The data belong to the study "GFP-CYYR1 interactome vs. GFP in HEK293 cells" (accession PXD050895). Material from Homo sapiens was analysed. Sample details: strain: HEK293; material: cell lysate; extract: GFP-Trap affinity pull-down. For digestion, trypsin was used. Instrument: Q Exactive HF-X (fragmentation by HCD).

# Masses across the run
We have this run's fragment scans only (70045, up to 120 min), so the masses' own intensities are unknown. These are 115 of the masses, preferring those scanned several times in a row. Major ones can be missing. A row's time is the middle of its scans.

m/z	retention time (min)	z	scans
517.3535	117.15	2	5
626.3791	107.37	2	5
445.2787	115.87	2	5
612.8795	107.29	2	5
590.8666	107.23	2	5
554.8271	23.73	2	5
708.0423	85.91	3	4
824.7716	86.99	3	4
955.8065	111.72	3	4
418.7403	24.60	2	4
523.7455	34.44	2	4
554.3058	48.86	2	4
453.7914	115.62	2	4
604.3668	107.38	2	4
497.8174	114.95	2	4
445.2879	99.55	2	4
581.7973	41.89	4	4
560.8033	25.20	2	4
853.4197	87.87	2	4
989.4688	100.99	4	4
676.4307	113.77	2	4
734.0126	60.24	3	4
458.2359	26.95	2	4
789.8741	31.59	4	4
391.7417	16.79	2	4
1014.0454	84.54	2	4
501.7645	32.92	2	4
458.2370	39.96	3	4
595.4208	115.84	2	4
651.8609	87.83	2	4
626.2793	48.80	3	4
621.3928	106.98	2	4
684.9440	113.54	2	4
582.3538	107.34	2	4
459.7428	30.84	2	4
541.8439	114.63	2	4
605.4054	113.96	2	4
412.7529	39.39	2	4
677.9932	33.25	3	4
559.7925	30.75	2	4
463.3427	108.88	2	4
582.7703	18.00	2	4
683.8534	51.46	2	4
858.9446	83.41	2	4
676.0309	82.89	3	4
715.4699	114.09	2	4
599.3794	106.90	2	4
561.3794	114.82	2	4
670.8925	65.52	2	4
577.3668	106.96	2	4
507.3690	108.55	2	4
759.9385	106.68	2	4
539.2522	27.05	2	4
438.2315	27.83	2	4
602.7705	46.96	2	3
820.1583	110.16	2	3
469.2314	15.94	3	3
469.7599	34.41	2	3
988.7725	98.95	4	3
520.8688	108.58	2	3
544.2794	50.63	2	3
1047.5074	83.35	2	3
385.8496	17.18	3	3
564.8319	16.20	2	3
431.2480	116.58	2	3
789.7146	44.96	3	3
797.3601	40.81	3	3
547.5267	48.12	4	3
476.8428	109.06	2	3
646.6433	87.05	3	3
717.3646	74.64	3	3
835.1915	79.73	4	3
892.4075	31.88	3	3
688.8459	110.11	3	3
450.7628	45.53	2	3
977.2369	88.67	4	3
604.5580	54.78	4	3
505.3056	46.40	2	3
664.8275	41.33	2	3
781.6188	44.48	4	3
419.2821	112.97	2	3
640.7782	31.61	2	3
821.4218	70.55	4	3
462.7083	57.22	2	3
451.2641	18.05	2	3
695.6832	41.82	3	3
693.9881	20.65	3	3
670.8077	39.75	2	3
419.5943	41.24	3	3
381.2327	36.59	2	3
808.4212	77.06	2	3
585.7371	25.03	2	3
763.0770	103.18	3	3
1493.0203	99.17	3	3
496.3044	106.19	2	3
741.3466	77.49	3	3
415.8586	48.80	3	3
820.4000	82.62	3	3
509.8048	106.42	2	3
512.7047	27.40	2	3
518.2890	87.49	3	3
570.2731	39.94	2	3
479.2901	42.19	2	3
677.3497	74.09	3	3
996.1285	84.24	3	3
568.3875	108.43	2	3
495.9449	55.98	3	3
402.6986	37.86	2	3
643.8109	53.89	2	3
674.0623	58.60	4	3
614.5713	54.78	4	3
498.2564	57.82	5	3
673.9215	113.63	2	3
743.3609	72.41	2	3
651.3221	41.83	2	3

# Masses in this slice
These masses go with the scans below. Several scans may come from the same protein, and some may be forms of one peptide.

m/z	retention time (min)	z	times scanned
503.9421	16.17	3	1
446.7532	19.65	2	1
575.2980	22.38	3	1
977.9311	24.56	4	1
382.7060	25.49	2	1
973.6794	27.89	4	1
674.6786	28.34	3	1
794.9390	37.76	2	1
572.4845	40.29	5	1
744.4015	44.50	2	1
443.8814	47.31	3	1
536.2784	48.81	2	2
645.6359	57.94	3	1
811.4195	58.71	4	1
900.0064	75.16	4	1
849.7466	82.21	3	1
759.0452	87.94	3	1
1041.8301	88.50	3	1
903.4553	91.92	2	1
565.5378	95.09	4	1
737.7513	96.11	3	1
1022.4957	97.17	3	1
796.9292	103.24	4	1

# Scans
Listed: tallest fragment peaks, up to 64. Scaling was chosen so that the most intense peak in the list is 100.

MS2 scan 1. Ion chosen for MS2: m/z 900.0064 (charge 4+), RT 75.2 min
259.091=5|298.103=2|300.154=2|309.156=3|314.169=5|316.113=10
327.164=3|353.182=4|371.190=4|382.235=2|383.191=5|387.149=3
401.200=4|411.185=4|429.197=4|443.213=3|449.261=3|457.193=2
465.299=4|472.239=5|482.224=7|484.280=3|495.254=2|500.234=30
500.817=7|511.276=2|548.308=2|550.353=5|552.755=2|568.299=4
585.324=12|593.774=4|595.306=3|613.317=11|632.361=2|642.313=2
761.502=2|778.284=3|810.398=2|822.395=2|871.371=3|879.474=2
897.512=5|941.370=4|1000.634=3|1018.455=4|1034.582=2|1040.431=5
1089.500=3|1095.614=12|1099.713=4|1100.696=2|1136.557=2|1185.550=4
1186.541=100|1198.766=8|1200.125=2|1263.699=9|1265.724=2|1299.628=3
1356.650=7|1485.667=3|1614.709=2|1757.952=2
What each peak is:
- y9, 897.512
- y9++, 449.261
- y11 +PT, 1095.614
- y11++, 548.308
- y13 +PA, 1263.699
- y13++, 632.361
- y18, 1757.952
- y18++, 879.474
- y25++, 1200.125
- b7, 761.502
- b9++ +PA, 465.299
- b10 +A, 1000.634
- b10++, 500.817
- b11 +V, 1099.713
- b11++, 550.353
- b12 +V, 1198.766
Candidates, best first:
#1 ILRPAPLPAAVVPSTPTSAPAPTQPAPTPTSGPIGLR (0.90)
From: Uncharacterized protein C15orf39 (C15orf39, Q6ZRI6)
Likely also present: AIEEGIPAFTCEEYVK/2 at m/z 899.93, with b3 314.169, b4 443.213, b5 500.234, b6 613.317, y8 1018.455, y10 1186.541, y11 1299.628, y12 1356.650

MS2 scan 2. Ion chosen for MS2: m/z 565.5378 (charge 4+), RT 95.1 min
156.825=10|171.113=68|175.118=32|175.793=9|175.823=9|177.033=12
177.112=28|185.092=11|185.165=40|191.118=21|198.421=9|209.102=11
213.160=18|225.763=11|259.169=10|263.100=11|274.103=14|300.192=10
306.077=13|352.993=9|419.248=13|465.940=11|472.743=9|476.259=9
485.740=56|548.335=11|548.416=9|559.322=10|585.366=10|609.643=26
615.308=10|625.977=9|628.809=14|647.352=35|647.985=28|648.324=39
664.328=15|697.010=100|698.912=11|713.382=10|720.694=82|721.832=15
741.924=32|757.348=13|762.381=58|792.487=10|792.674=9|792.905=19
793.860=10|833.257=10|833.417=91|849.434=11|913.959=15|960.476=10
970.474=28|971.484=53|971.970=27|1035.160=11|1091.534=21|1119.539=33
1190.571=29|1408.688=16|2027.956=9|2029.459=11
What each peak is:
- y1 +R, 175.118
- y3 +LM, 419.248
- y5 +VE, 647.352
- y6 +D, 762.381
- y7 +A, 833.417
- y8 +H, 970.474
- y8++, 485.740
- y13++, 792.905
- y14++ +L, 849.434
- y15++ +E, 913.959
- y15+++, 609.643
- y16++ +D, 971.484
- y16+++, 647.985
- y17+++ +F, 697.010
- y18+++ +A, 720.694
- b2 +VA, 171.113
- b10, 1190.571
- b12-H2O, 1408.688
- int(LV-CO), 185.165
- int(HA), 209.102
- int(LV), 213.160
- int(FD), 263.100
- y16+++ isotope, 648.324
Candidates, best first:
#1 VAFDELVREMVHADVELMR (0.99)
From: GDP-mannose 4,6 dehydratase (GMDS, O60547)

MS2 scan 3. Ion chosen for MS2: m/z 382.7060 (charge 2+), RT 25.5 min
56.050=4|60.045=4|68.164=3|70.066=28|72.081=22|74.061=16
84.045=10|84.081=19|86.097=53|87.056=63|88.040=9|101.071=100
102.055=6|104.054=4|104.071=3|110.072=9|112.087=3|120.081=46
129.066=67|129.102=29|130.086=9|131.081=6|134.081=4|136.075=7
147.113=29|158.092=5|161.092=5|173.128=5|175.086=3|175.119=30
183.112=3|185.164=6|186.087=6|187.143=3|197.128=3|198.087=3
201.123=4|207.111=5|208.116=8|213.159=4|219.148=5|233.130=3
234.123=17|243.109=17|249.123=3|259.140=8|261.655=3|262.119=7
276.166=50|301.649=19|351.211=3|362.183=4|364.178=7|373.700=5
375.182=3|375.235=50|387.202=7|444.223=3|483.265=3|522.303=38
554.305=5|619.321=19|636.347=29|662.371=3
What each peak is:
- y1 +R, 175.119
- y2 +T, 276.166
- y3 +V, 375.235
- y4 +F, 522.303
- y4++, 261.655
- y5 +N, 636.347
- b2 +GA, 129.066
- b3 +N, 243.109
- y1-NH3, 158.092
- y2-NH3, 259.140
- y5-NH3, 619.321
- a2, 101.071
- p-H2O++, 373.700
- int(VT-CO), 173.128
- int(VT-H2O), 183.112
- int(AN), 186.087
- int(VT), 201.123
- int(NF-CO), 234.123
- int(NF), 262.119
- immonium V, 72.081
- immonium T, 74.061
- immonium N, 87.056
- immonium R-NH3, 112.087
- immonium F, 120.081
Candidates, best first:
#1 GANFVTR (0.95)
From: GDP-mannose 4,6 dehydratase (GMDS, O60547)

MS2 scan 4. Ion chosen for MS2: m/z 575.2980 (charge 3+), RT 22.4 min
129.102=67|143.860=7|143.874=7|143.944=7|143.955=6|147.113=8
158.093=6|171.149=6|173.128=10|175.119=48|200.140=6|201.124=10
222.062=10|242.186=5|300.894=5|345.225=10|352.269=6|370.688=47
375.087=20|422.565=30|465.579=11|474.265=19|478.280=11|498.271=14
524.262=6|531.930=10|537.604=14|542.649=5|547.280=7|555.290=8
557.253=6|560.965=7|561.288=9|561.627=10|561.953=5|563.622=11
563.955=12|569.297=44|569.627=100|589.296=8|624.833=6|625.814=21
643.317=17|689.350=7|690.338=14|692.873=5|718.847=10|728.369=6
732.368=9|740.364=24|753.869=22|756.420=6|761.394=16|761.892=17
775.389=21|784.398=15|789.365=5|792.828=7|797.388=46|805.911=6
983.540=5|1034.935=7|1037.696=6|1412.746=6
What each peak is:
- y1 +R, 175.119
- y3 +GL, 345.225
- y4 +E, 474.265
- y5 +D, 589.296
- y8++ +HLR, 498.271
- y11+++ +ENR, 465.579
- y13++ +SE, 805.911
- y13+++, 537.604
- b2 +LS, 201.124
- b10++, 625.814
- b11++ +E, 690.338
- b12++ +G, 718.847
- b13++ +L, 775.389
- y1-NH3, 158.093
- y6-NH3, 728.369
- y10-NH3++, 624.833
- y11-NH3++, 689.350
- y12-NH3++, 753.869
- y13-NH3++, 797.388
- a2, 173.128
- p-H2O+++, 569.297
- p-NH3+++, 569.627
Candidates, best first:
#1 LSEENRHLRDEGLR (0.99)
From: Vesicle-associated membrane protein-associated protein A (VAPA, Q9P0L0)

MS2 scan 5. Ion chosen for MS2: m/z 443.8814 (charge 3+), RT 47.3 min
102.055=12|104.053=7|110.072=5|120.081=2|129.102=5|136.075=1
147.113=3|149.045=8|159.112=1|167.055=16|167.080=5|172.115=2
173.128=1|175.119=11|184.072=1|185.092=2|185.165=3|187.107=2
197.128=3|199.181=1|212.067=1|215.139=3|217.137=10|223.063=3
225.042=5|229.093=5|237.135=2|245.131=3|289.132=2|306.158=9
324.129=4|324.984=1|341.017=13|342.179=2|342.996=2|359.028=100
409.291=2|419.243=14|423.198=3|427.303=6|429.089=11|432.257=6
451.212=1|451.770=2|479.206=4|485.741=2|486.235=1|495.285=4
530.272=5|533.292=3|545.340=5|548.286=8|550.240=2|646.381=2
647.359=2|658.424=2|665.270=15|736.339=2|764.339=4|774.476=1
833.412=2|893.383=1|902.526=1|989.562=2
Against scan 2, the neutral mass is about 929.50 Da lighter. The peaks in common include that scan's y1, y3, y5, y7 and y8++.
What each peak is:
- y1 +R, 175.119
- y2 +M, 306.158
- y3 +L, 419.243
- y4 +E, 548.286
- y5 +V, 647.359
- y7 +AD, 833.412
- y8++ +H, 485.741
- y2-NH3, 289.132
- y4-H2O, 530.272
- b4-H2O, 479.206
- b5-H2O, 550.240
- b6-H2O, 665.270
- b7-H2O, 764.339
- b8-H2O, 893.383
- a1, 102.055
- int(HAD), 324.129
- int(VHAD), 423.198
- immonium M, 104.053
- immonium H, 110.072
Candidates, best first:
#1 EMVHADVELMR (0.99)
From: GDP-mannose 4,6 dehydratase (GMDS, O60547)
Likely also present: NNLLGSLR/2 at m/z 443.76, with b2 229.093, b3 342.179, y4 432.257, y5 545.340, y6 658.424

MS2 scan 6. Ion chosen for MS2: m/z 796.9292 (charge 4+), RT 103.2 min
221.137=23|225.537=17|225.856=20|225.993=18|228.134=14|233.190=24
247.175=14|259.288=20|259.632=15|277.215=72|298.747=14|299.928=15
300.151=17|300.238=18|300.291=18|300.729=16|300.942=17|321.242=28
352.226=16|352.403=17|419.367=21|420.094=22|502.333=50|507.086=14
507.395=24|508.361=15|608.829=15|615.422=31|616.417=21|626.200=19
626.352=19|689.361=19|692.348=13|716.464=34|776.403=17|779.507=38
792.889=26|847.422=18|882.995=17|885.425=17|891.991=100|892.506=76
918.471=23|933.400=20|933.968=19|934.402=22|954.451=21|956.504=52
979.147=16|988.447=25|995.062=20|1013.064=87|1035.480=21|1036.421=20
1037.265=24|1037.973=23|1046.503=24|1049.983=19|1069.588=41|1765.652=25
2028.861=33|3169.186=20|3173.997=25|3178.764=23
What each peak is:
- y4, 502.333
- y5 +L, 615.422
- y6 +T, 716.464
- y15++, 891.991
- y16++ +E, 956.504
- y17++ +I, 1013.064
- y18++ +L, 1069.588
- b9, 933.400
- b10 +L, 1046.503
- y15-H2O++, 882.995
- b9 isotope, 934.402
Candidates, best first:
#1 GVSFDQANNLLIEPARIEEEELTLTILR via the M+1 peak (0.90)
From: Protein scribble homolog (SCRIB, Q14160)

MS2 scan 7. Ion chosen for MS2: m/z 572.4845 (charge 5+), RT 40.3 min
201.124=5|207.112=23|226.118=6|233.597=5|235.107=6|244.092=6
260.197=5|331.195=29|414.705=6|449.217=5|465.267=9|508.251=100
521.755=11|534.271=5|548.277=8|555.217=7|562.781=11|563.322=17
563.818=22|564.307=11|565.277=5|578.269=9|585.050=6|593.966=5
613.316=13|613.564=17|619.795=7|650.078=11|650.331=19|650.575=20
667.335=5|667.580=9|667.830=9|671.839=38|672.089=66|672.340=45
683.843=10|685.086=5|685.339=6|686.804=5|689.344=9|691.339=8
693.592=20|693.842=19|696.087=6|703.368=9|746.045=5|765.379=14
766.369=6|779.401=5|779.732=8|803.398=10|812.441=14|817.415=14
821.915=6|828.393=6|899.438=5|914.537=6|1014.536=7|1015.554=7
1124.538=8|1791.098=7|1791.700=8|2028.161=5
What each peak is:
- y4, 449.217
- y5 +E, 578.269
- y6 +I, 691.339
- y7 +H, 828.393
- y7++, 414.705
- y8 +A, 899.438
- y10 +PQ, 1124.538
- y10++, 562.781
- y11++ +N, 619.795
- y12++ +K, 683.843
- y13++ +Y, 765.379
- y14++ +L, 821.915
- y14+++, 548.277
- y15+++ +H, 593.966
- y20+++, 779.401
- y21+++ +N, 817.415
- b3-H2O, 244.092
- y20+++ isotope, 779.732
Candidates, best first:
#1 SSSFNTGRIEHLYKNPQAHIEGNMK (0.99)
From: GDP-mannose 4,6 dehydratase (GMDS, O60547)

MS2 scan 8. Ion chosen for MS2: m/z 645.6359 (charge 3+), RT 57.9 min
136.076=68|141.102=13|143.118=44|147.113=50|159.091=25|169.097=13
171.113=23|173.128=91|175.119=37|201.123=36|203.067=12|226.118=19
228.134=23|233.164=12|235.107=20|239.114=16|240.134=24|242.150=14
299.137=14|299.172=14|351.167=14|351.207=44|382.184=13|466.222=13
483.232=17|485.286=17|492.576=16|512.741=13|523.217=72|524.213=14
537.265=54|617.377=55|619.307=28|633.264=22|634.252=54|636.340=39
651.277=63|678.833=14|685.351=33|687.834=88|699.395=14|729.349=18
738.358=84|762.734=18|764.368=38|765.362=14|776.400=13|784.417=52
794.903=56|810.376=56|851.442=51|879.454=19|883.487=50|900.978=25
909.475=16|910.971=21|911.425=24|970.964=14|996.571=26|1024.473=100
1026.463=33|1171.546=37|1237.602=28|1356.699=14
What each peak is:
- y1 +K, 147.113
- y3 +CT, 351.167
- y5 +GD, 523.217
- y6 +Q, 651.277
- y7 +L, 764.368
- y8 +F, 911.425
- y9 +D, 1026.463
- b3 +YYR, 483.232
- b6 +PTE, 810.376
- b8 +VD, 1024.473
- b8++, 512.741
- b9 +F, 1171.546
- y6-H2O, 633.264
- y6-NH3, 634.252
- a2, 299.137
- int(LQG), 299.172
- immonium Y, 136.076
Candidates, best first:
#1 YYRPTEVDFLQGDCTK (0.99)
From: GDP-mannose 4,6 dehydratase (GMDS, O60547)

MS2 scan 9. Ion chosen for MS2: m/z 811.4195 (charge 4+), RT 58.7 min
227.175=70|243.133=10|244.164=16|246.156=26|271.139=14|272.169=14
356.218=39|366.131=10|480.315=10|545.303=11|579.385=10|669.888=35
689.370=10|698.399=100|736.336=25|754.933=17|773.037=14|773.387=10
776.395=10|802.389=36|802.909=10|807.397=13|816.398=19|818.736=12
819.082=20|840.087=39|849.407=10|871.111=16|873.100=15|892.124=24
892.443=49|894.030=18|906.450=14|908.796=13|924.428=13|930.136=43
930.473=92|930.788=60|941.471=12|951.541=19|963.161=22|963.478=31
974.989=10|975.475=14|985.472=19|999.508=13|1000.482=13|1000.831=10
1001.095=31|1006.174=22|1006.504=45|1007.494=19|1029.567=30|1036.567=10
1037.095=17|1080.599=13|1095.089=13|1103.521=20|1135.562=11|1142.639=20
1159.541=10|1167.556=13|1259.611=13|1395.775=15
What each peak is:
- y9, 906.450
- y18++, 974.989
- y21++ +GAE, 1103.521
- y22++ +Q, 1167.556
- y23+++ +L, 816.398
- y24++ +A, 1259.611
- y24+++, 840.087
- y25+++ +V, 873.100
- y26+++ +G, 892.124
- y27+++ +N, 930.136
- y28+++ +V, 963.161
- y29+++ +E, 1006.174
- b2 +LL, 227.175
- b3 +E, 356.218
- y22-CH4SO++, 1135.562
- b15-NH3++, 776.395
- int(VNG), 271.139
- y27+++ isotope, 930.473
- y29+++ isotope, 1006.504
Candidates, best first:
#1 LLEVNGVALQGAEHHEAVEALRGAGTAVQM(ox)R (0.90)
From: Protein scribble homolog (SCRIB, Q14160)

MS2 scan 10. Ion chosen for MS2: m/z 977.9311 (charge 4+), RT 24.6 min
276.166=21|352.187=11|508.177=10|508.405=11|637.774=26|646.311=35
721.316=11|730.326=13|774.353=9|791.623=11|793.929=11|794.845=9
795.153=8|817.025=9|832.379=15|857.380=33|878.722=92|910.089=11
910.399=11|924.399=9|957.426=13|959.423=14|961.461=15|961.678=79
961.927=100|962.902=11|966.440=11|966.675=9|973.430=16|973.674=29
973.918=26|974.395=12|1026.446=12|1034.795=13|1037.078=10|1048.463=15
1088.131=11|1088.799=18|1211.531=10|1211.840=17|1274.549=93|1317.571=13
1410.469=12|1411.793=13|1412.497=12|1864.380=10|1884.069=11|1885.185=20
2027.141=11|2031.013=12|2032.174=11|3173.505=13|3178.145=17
What each peak is:
- y2 +TR, 276.166
- y6, 646.311
- y8 +GE, 832.379
- y10 +SE, 1048.463
- y12 +PE, 1274.549
- y12++, 637.774
- y14++ +GK, 730.326
- y15++ +E, 794.845
- y26+++, 910.089
- b22+++, 817.025
- b24++ +GK, 1317.571
- b24+++, 878.722
- b30+++, 1088.131
- b34+++, 1211.531
- p-CH4SO++++, 961.678
- p-NH3++++, 973.430
- p-CH4SO++++ isotope, 961.927
- p-NH3++++ isotope, 973.674
- p-NH3++++ 2nd isotope, 973.918
Candidates, best first:
#1 SEREGESEM(ox)EGGSEREGKPEIEGKPESEGEPGSETR via the M+1 peak (0.60)
From: Transcription elongation factor A protein-like 4 (TCEAL4, Q96EI5), if the peptide is right

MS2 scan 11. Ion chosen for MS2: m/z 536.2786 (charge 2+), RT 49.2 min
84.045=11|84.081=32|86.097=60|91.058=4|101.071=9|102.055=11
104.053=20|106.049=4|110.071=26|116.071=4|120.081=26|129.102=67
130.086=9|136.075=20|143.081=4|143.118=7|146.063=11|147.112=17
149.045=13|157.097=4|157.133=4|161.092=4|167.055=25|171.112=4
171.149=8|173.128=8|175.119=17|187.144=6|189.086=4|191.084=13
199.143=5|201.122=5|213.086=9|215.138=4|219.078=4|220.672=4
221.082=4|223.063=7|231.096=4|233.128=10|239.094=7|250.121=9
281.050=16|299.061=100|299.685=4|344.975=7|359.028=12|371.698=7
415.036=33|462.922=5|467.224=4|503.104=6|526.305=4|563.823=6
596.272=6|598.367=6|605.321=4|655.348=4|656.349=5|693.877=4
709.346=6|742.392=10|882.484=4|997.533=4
What each peak is:
- y1 +K, 147.112
- y2 +C, 250.121
- y5 +EIL, 605.321
- y6 +H, 742.392
- y6++, 371.698
- b2 +(ac)-ST, 231.096
- b4 +VH, 467.224
- b5 +E, 596.272
- b6 +I, 709.346
- y1-H2O, 129.102
- y1-NH3, 130.086
- b2-H2O, 213.086
- a1, 102.055
- immonium E-H2O, 84.045
- immonium K-NH3, 84.081
- immonium L/I, 86.097
- immonium H, 110.071
Candidates, best first:
#1 (ac)-STVHEILCK (0.99)
From: Annexin A2 (ANXA2, P07355) (or a close relative)

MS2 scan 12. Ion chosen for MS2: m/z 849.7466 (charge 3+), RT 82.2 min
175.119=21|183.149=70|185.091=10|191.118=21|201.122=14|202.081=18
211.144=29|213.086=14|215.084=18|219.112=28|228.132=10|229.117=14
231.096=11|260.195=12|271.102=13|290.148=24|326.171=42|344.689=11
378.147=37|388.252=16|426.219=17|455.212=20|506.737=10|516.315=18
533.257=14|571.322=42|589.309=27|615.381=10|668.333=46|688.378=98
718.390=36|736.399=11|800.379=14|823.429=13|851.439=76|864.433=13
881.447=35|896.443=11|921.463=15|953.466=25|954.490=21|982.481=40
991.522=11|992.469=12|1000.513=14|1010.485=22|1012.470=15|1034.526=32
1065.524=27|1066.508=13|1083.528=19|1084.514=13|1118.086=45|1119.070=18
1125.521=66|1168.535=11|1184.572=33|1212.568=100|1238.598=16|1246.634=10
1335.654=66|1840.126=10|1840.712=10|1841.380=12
What each peak is:
- y2 +LK, 260.195
- y3 +Q, 388.252
- y4 +Q, 516.315
- y5 +V, 615.381
- y6 +C, 718.390
- y7 +Y, 881.447
- y8 +E, 1010.485
- y9 +D, 1125.521
- y10 +I, 1238.598
- y11 +P, 1335.654
- y11++, 668.333
- b5, 589.309
- b6 +V, 688.378
- b6++, 344.689
- b7 +Y, 851.439
- b7++, 426.219
- b8 +M, 982.481
- b9 +T, 1083.528
- b10 +E, 1212.568
- y7-NH3, 864.433
- y8-H2O, 992.469
- b9-H2O, 1065.524
- b9-NH3, 1066.508
- b9-H2O++, 533.257
- a8, 954.490
- a10, 1184.572
- int(PI-CO), 183.149
- int(EV-CO), 201.122
- int(PI), 211.144
- int(TE-H2O), 213.086
- int(VQ), 228.132
- int(EV), 229.117
- int(TE), 231.096
- int(PID), 326.171
- int(EPID), 455.212
Candidates, best first:
#1 RGFEVVYMTEPIDEYCVQQLK (0.99)
From: Heat shock protein HSP 90-beta (HSP90AB1, P08238)

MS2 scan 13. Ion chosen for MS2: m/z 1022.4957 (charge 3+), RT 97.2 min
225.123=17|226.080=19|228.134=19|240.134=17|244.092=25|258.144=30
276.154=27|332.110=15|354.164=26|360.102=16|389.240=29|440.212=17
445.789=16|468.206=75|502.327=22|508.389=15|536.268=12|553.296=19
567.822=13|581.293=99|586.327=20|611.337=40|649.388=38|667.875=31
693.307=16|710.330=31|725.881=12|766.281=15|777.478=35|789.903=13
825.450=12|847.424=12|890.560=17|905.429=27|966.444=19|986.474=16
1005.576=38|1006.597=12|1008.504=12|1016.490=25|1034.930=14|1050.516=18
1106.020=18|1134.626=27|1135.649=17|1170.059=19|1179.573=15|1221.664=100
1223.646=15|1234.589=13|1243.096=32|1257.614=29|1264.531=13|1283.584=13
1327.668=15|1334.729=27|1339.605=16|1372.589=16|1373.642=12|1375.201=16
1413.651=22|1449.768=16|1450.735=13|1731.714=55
What each peak is:
- y2 +EK, 276.154
- y3 +L, 389.240
- y4 +L, 502.327
- y5 +F, 649.388
- y6 +K, 777.478
- y7 +I, 890.560
- y7++, 445.789
- y8 +D, 1005.576
- y9 +E, 1134.626
- y9++, 567.822
- y10 +S, 1221.664
- y10++, 611.337
- y11 +I, 1334.729
- y11++, 667.875
- y12 +D, 1449.768
- y13++ +E, 789.903
- y14++ +D, 847.424
- y16++ +YD, 986.474
- y17++ +K, 1050.516
- y20++ +EQQ, 1243.096
- b2 +(pyro)-QL, 225.123
- b3 +E, 354.164
- b4 +N, 468.206
- b5 +L, 581.293
- b6 +E, 710.330
- b8 +QQ, 966.444
- b10 +KY, 1257.614
- b14, 1731.714
- y2-H2O, 258.144
- y18-NH3++, 1106.020
- y19-NH3++, 1170.059
- y20-NH3++, 1234.589
- b6-NH3, 693.307
- a4, 440.212
- a5, 553.296
- p-H2O+++, 1016.490
- int(EN-H2O), 226.080
- int(NL), 228.134
- int(EN), 244.092
- int(DDE), 360.102
Candidates, best first:
#1 (pyro)-QLENLEQQKYDDEDISEDIKFLLEK (0.99)
From: V-type proton ATPase subunit H (ATP6V1H, Q9UI12)

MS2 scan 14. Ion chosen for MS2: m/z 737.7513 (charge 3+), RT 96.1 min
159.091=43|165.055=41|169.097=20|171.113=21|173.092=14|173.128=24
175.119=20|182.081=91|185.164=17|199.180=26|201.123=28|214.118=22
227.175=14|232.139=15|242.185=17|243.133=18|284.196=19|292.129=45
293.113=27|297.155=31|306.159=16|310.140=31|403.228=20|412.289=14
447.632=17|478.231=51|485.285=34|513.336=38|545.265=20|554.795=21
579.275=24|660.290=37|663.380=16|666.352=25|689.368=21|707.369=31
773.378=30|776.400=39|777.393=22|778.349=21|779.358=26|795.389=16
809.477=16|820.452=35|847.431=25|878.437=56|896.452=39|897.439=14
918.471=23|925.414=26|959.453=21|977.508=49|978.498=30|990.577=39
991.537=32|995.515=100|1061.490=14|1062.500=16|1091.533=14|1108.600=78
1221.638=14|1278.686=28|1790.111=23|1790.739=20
What each peak is:
- y1 +Y, 182.081
- y2 +Q, 310.140
- y4 +PA, 478.231
- y5 +T, 579.275
- y6 +K, 707.369
- y7 +L, 820.452
- y9 +GL, 990.577
- b7, 666.352
- b8 +E, 795.389
- b9 +T, 896.452
- b10 +V, 995.515
- b11 +I, 1108.600
- b11++, 554.795
- b13 +LG, 1278.686
- y2-H2O, 292.129
- y2-NH3, 293.113
- y6-H2O, 689.368
- b8-H2O, 777.393
- b9-H2O, 878.437
- b10-H2O, 977.508
- int(PA), 169.097
- int(LG), 171.113
- int(LS-CO), 173.128
- int(IL-CO), 199.180
- int(LS), 201.123
- int(IL), 227.175
- int(LK), 242.185
- int(LE), 243.133
- int(ILG), 284.196
- int(PAQ), 297.155
- int(GLLK), 412.289
Candidates, best first:
#1 SALSGHLETVILGLLKTPAQY (0.98)
From: Annexin A2 (ANXA2, P07355) (or a close relative)

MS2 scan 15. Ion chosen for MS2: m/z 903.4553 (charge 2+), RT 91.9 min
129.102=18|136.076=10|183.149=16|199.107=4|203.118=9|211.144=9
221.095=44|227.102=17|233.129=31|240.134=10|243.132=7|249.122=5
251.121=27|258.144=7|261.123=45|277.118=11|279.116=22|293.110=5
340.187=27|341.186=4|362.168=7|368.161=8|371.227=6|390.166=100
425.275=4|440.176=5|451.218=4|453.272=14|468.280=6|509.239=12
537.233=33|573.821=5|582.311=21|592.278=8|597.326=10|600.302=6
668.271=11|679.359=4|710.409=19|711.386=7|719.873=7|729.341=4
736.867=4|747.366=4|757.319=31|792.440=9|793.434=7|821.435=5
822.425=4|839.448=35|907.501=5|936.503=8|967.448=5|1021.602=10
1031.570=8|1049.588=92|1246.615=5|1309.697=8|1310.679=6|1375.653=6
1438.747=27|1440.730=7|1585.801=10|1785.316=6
What each peak is:
- y2 +MA, 221.095
- y3 +F, 368.161
- y6 +PYE, 757.319
- y8 +PI, 967.448
- b2 +KE, 258.144
- b5 +PEL, 597.326
- b6 +L, 710.409
- b7 +E, 839.448
- b8 +P, 936.503
- b9 +I, 1049.588
- b10++ +P, 573.821
- b11 +Y, 1309.697
- b12 +E, 1438.747
- b12++, 719.873
- b13 +F, 1585.801
- b2-H2O, 240.134
- b7-H2O, 821.435
- b7-NH3, 822.425
- b9-H2O, 1031.570
- int(PEL), 340.187
- int(PYE), 390.166
- int(PELL), 453.272
- int(PYEF), 537.233
- int(PELLE), 582.311
- int(PIPYE), 600.302
- int(PYEFM), 668.271
- int(PELLEP), 679.359
- int(PIPYEF), 747.366
- immonium Y, 136.076
Candidates, best first:
#1 KEPELLEPIPYEFMA (0.99)
From: Large ribosomal subunit protein eL21 (RPL21, P46778)

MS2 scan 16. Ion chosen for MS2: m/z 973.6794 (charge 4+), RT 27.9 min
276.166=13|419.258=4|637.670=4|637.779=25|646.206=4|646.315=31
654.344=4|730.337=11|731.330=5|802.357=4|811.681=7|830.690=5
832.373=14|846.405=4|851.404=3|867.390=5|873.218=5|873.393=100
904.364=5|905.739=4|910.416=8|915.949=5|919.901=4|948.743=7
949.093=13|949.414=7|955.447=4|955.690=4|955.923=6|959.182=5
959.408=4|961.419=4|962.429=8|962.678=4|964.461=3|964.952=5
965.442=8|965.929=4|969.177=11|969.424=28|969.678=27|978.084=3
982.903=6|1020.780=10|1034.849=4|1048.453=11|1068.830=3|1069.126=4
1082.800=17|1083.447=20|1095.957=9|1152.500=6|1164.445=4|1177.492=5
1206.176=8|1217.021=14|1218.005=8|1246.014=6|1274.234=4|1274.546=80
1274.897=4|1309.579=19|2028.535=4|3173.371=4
What each peak is:
- y2 +TR, 276.166
- y6, 646.315
- y8 +GE, 832.373
- y9 +E, 961.419
- y10 +S, 1048.453
- y11 +E, 1177.492
- y12 +P, 1274.546
- y12++, 637.779
- y14++ +GK, 730.337
- y16++ +IE, 851.404
- y18++ +PE, 964.461
- b8, 904.364
- b10 +ME, 1164.445
- b18++, 982.903
- b20++ +PE, 1095.957
- b21++ +I, 1152.500
- b22++ +E, 1217.021
- b22+++, 811.681
- b23+++ +G, 830.690
- b24++ +K, 1309.579
- b24+++, 873.393
- b25+++ +P, 905.739
- b26+++ +E, 948.743
- b28+++ +SE, 1020.780
- b30+++ +GE, 1082.800
- b34+++, 1206.176
- y18-H2O++, 955.447
- y18-NH3++, 955.923
- p-H2O++++, 969.177
- p-NH3++++, 969.424
- int(PEIEGK), 654.344
- p-NH3++++ isotope, 969.678
Candidates, best first:
#1 SEREGESEMEGGSEREGKPEIEGKPESEGEPGSETR (0.90)
From: Transcription elongation factor A protein-like 4 (TCEAL4, Q96EI5)

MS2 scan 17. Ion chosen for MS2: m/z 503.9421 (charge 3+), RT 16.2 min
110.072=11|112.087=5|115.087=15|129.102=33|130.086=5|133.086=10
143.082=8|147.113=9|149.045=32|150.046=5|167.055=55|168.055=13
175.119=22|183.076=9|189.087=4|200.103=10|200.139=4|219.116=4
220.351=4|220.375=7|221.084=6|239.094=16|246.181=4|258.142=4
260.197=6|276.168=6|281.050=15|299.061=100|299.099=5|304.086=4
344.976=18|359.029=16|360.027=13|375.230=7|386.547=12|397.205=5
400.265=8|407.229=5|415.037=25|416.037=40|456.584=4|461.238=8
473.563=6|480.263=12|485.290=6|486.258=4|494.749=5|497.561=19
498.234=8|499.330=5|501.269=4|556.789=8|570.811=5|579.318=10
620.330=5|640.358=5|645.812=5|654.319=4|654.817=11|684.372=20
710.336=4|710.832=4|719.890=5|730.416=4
What each peak is:
- y1 +K, 147.113
- y3 +PR, 400.265
- y4 +V, 499.330
- y12++, 684.372
- y12+++, 456.584
- y13++ +A, 719.890
- y13+++, 480.263
- b2 +AA, 143.082
- b3 +G, 200.103
- y1-H2O, 129.102
- y1-NH3, 130.086
- a2, 115.087
- immonium R-NH3, 112.087
Candidates, best first:
#1 AAGKRPAEDDVPRK (0.90)
From: Transcription elongation factor A protein-like 4 (TCEAL4, Q96EI5)

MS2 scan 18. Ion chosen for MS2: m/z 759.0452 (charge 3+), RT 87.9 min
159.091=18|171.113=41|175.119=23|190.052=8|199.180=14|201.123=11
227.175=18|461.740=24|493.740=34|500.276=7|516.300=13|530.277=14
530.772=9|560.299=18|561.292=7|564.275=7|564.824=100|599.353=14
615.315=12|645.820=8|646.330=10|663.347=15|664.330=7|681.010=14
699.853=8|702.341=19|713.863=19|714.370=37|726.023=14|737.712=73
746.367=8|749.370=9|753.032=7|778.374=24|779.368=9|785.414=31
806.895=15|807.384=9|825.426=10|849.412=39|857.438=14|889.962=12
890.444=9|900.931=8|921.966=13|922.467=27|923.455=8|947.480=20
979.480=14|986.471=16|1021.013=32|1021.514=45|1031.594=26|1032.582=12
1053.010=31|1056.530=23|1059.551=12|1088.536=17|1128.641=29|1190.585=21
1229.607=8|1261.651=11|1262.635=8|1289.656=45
Against scan 2, this peptide measures about 15.99 Da heavier. Recurring here: that scan's b2, b10 and y1. Shifted by that mass, divided by the ion's charge: scan 2's y5 to 663.347, y6 to 778.374, y7 to 849.412, y8 to 986.471, y8++ to 493.740.
What each peak is:
- y1 +R, 175.119
- y4 +ELM(ox), 564.275
- y5 +V, 663.347
- y6 +D, 778.374
- y7 +A, 849.412
- y8 +H, 986.471
- y8++, 493.740
- y14++, 857.438
- y15++ +E, 921.966
- y16++ +D, 979.480
- y17++ +F, 1053.010
- y17+++, 702.341
- y18++ +A, 1088.536
- y18+++, 726.023
- b2 +VA, 171.113
- b9, 1059.551
- b9++, 530.277
- b10 +M, 1190.585
- b11 +V, 1289.656
- b12++ +H, 713.863
- b13++ +A, 749.370
- b14++ +D, 806.895
- y5-CH4SO, 599.353
- y5-NH3, 646.330
- y7-CH4SO, 785.414
- y8-CH4SO, 922.467
- y8-CH4SO++, 461.740
- y15-CH4SO++, 889.962
- y16-CH4SO++, 947.480
- y17-CH4SO++, 1021.013
- y18-CH4SO++, 1056.530
- p-CH4SO+++, 737.712
- p-H2O+++, 753.032
- y17-CH4SO++ isotope, 1021.514
Candidates, best first:
#1 VAFDELVREMVHADVELM(ox)R (0.99)
From: GDP-mannose 4,6 dehydratase (GMDS, O60547)

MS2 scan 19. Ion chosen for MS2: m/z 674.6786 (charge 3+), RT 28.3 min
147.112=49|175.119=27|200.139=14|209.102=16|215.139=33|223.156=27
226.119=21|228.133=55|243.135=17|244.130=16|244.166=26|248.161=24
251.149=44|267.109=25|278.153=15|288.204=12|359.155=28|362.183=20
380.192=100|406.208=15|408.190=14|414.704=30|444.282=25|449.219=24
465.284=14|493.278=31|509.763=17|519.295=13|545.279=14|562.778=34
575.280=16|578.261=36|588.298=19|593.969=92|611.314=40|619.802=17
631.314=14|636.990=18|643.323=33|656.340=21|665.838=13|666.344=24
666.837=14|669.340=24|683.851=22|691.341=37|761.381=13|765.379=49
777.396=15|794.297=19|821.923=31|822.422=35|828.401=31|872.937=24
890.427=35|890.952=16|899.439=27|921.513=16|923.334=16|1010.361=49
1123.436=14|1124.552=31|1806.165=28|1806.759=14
Against scan 7, this peptide measures about 836.37 Da lighter. The peaks in common include scan 7's y8, y10, y10++, y11++, y12++, y13++, y14++ and y15+++.
What each peak is:
- y1 +K, 147.112
- y2 +M, 278.153
- y4 +GN, 449.219
- y5 +E, 578.261
- y6 +I, 691.341
- y7 +H, 828.401
- y7++, 414.704
- y8 +A, 899.439
- y10 +PQ, 1124.552
- y10++, 562.778
- y11++ +N, 619.802
- y12++ +K, 683.851
- y13++ +Y, 765.379
- y14++ +L, 821.923
- y15+++ +H, 593.969
- b2 +IE, 243.135
- b3 +H, 380.192
- b4 +L, 493.278
- b5 +Y, 656.340
- b11++, 666.344
- b15++, 872.937
- b3-H2O, 362.183
- a2, 215.139
- a4, 465.284
- int(AH), 209.102
- int(HL-CO), 223.156
- int(PQ), 226.119
- int(HL), 251.149
- int(EH), 267.109
- int(YKN), 406.208
- int(LYKN), 519.295
- y14++ isotope, 822.422
Candidates, best first:
#1 IEHLYKNPQAHIEGNMK (0.99)
From: GDP-mannose 4,6 dehydratase (GMDS, O60547)

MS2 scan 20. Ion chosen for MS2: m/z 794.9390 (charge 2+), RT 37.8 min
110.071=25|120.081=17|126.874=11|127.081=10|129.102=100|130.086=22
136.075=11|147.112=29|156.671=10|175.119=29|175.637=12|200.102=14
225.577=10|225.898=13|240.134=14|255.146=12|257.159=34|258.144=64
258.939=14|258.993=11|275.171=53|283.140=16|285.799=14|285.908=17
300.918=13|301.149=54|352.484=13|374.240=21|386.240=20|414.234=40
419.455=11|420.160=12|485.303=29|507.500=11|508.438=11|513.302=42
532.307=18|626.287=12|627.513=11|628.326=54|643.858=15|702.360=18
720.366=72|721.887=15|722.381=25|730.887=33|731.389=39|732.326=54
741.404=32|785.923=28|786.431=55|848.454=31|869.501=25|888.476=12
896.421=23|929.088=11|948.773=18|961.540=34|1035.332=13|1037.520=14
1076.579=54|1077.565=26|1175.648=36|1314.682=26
What each peak is:
- y1 +K, 147.112
- y2 +Q, 275.171
- y3 +V, 374.240
- y5 +GT, 532.307
- y7 +GM, 720.366
- y8 +K, 848.454
- y9 +I, 961.540
- y10 +D, 1076.579
- y11 +V, 1175.648
- y14++ +GDI, 730.887
- b3 +KGD, 301.149
- b4 +I, 414.234
- b5 +V, 513.302
- b6 +D, 628.326
- b7 +I, 741.404
- b8 +K, 869.501
- b14++, 721.887
- y1-H2O, 129.102
- y1-NH3, 130.086
- y2-H2O, 257.159
- y2-NH3, 258.144
- y7-H2O, 702.360
- y14-NH3++, 722.381
- b3-H2O, 283.140
- a4, 386.240
- a5, 485.303
- p-H2O++, 785.923
- p-NH3++, 786.431
- y14++ isotope, 731.389
Candidates, best first:
#1 KGDIVDIKGMGTVQK (0.99)
From: Large ribosomal subunit protein eL21 (RPL21, P46778)

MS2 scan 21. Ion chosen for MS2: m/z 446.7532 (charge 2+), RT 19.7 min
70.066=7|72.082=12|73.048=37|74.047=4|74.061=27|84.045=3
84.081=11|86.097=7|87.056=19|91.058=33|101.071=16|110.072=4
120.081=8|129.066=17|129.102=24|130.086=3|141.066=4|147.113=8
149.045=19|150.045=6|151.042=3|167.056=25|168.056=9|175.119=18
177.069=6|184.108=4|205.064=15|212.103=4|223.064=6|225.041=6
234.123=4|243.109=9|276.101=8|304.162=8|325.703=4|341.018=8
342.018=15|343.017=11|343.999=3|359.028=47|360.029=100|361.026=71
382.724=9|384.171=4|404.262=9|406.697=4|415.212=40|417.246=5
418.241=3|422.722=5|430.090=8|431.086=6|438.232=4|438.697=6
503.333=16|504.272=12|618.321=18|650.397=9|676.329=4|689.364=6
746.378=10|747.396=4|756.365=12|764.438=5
Relative to scan 3, this peptide measures about 128.09 Da heavier. Shared peaks include scan 3's b2 and b3. Shifted by that mass, divided by the ion's charge: that scan's y2 to 404.262 (y3 here), y3 to 503.333 (y4 here), y4 to 650.397 (y5 here), y4++ to 325.703 (y5++ here), y5 to 764.438 (y6 here).
What each peak is:
- y1 +K, 147.113
- y3 +TR, 404.262
- y4 +V, 503.333
- y5 +F, 650.397
- y5++, 325.703
- y6 +N, 764.438
- y6++, 382.724
- y7++ +A, 418.241
- b2 +GA, 129.066
- b3 +N, 243.109
- y1-H2O, 129.102
- y1-NH3, 130.086
- a2, 101.071
- immonium V, 72.082
- immonium T, 74.061
- immonium K-NH3, 84.081
- immonium N, 87.056
- immonium F, 120.081
Candidates, best first:
#1 GANFVTRK (0.99)
From: GDP-mannose 4,6 dehydratase (GMDS, O60547)
Likely also present: M(ox)GANSLER/2 at m/z 447.21, with y1 175.119, b2 205.064, b3 276.101, y2 304.162, y3 417.246, y5 618.321, y7 746.378

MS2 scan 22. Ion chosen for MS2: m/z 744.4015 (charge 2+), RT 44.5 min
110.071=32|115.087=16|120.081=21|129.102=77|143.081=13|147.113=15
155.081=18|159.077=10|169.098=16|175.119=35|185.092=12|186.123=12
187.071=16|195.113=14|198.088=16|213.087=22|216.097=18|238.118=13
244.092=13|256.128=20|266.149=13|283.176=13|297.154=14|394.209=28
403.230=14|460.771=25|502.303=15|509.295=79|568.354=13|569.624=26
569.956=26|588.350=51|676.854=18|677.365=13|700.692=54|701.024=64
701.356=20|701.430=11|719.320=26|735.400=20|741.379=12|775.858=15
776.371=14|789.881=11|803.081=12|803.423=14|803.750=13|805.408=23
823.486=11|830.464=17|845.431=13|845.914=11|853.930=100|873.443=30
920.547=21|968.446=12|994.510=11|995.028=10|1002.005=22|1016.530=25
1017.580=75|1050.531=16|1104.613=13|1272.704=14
What each peak is:
- y1 +R, 175.119
- y9, 823.486
- y10++ +P, 460.771
- y11 +P, 1017.580
- y11++, 509.295
- y12 +S, 1104.613
- y14 +PA, 1272.704
- b2 +QS, 216.097
- b2-H2O, 198.088
- p-H2O++, 735.400
- int(SPA-H2O), 238.118
- int(SPA), 256.128
Candidates, best first:
#1 QSPASPPPLGGGAPVR (0.90)
From: Protein scribble homolog (SCRIB, Q14160)

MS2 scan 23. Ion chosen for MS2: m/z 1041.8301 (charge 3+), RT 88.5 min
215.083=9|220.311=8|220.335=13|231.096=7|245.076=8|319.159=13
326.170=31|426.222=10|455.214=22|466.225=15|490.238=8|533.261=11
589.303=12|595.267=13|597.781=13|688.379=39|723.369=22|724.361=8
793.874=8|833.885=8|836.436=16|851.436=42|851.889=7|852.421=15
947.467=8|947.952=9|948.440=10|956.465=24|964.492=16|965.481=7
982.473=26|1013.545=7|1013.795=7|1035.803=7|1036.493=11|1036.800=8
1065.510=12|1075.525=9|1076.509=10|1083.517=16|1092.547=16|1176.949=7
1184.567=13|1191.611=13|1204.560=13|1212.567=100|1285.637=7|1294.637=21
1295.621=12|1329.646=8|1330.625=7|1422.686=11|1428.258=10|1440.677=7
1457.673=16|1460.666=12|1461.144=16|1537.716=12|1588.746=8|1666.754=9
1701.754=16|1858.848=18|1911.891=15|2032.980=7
Compared with scan 12, the neutral mass is about 576.25 Da heavier. Shared peaks include that scan's b5, b6, b7, b7++, b8, b9 and b10. Moved by the same mass: that scan's y2 to 836.436 (y7 here), y3 to 964.492 (y8 here), y4 to 1092.547 (y9 here), y5 to 1191.611 (y10 here), y6 to 1294.637 (y11 here).
What each peak is:
- y3 +DGK, 319.159
- y4 +F, 466.225
- y5 +E, 595.267
- y6 +K, 723.369
- y7 +L, 836.436
- y8 +Q, 964.492
- y9 +Q, 1092.547
- y10 +V, 1191.611
- y11 +C, 1294.637
- y12 +Y, 1457.673
- y13++ +E, 793.874
- y14 +D, 1701.754
- y16 +PI, 1911.891
- y16++, 956.465
- b4, 490.238
- b5 +V, 589.303
- b6 +V, 688.379
- b7 +Y, 851.436
- b7++, 426.222
- b8 +M, 982.473
- b9 +T, 1083.517
- b10 +E, 1212.567
- b12 +PI, 1422.686
- b13 +D, 1537.716
- b14 +E, 1666.754
- b14++, 833.885
- b22++, 1329.646
- b24++ +FD, 1460.666
- y8-NH3, 947.467
- y9-NH3, 1075.525
- y12-NH3, 1440.677
- y16-NH3++, 947.952
- b9-H2O, 1065.510
- b9-H2O++, 533.261
- b10-H2O++, 597.781
- a10, 1184.567
- p-H2O+++, 1035.803
- int(TE), 231.096
- int(DE), 245.076
- int(PID), 326.170
Candidates, best first:
#1 RGFEVVYMTEPIDEYCVQQLKEFDGK (0.99)
From: Heat shock protein HSP 90-beta (HSP90AB1, P08238)

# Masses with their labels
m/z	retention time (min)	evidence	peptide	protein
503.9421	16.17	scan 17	AAGKRPAEDDVPRK	TCEAL4
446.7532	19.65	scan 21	GANFVTRK	GMDS
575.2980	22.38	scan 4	LSEENRHLRDEGLR	VAPA
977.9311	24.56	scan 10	SEREGESEM(ox)EGGSEREGKPEIEGKPESEGEPGSETR via the M+1 peak (uncertain)	TCEAL4, if the peptide is right
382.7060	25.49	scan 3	GANFVTR	GMDS
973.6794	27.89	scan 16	SEREGESEMEGGSEREGKPEIEGKPESEGEPGSETR	TCEAL4
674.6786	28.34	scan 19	IEHLYKNPQAHIEGNMK	GMDS
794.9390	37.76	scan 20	KGDIVDIKGMGTVQK	RPL21
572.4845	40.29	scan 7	SSSFNTGRIEHLYKNPQAHIEGNMK	GMDS
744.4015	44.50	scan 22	QSPASPPPLGGGAPVR	SCRIB
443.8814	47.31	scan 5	EMVHADVELMR	GMDS
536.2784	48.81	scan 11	(ac)-STVHEILCK	ANXA2 (or a close relative)
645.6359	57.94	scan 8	YYRPTEVDFLQGDCTK	GMDS
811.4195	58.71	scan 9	LLEVNGVALQGAEHHEAVEALRGAGTAVQM(ox)R	SCRIB
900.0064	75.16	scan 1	ILRPAPLPAAVVPSTPTSAPAPTQPAPTPTSGPIGLR	C15orf39
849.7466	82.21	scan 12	RGFEVVYMTEPIDEYCVQQLK	HSP90AB1
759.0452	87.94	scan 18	VAFDELVREMVHADVELM(ox)R	GMDS
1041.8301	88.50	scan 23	RGFEVVYMTEPIDEYCVQQLKEFDGK	HSP90AB1
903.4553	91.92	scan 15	KEPELLEPIPYEFMA	RPL21
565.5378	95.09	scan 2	VAFDELVREMVHADVELMR	GMDS
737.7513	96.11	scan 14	SALSGHLETVILGLLKTPAQY	ANXA2 (or a close relative)
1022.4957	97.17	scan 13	(pyro)-QLENLEQQKYDDEDISEDIKFLLEK	ATP6V1H
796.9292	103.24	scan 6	GVSFDQANNLLIEPARIEEEELTLTILR via the M+1 peak	SCRIB

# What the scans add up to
- Scans 2, 3, 5, 7, 8, 18, 19 and 21: 7 peptides of GDP-mannose 4,6 dehydratase (GMDS, O60547). These scans cover residues 57-81, 215-222, 323-338 and 349-367 of its 372 residues.
- Scans 6, 9 and 22: 3 peptides of Protein scribble homolog (SCRIB, Q14160). These scans cover residues 706-733, 780-810 and 1444-1459 of its 1655 residues.
- Scans 11 and 14: 2 peptides of Annexin A2 (ANXA2, P07355). These scans cover residues 2-10 and 89-109 of its 339 residues. Each could also come from a close relative.
- Scans 12 and 23: 2 peptides of Heat shock protein HSP 90-beta (HSP90AB1, P08238). These scans cover residues 506-531 of its 724 residues.
- Scans 15 and 20: 2 peptides of Large ribosomal subunit protein eL21 (RPL21, P46778). These scans cover residues 36-50 and 146-160 of its 160 residues.
- Scans 16 and 17: 2 peptides of Transcription elongation factor A protein-like 4 (TCEAL4, Q96EI5). These scans cover residues 76-125 of its 215 residues. Scan 10 may belong here too.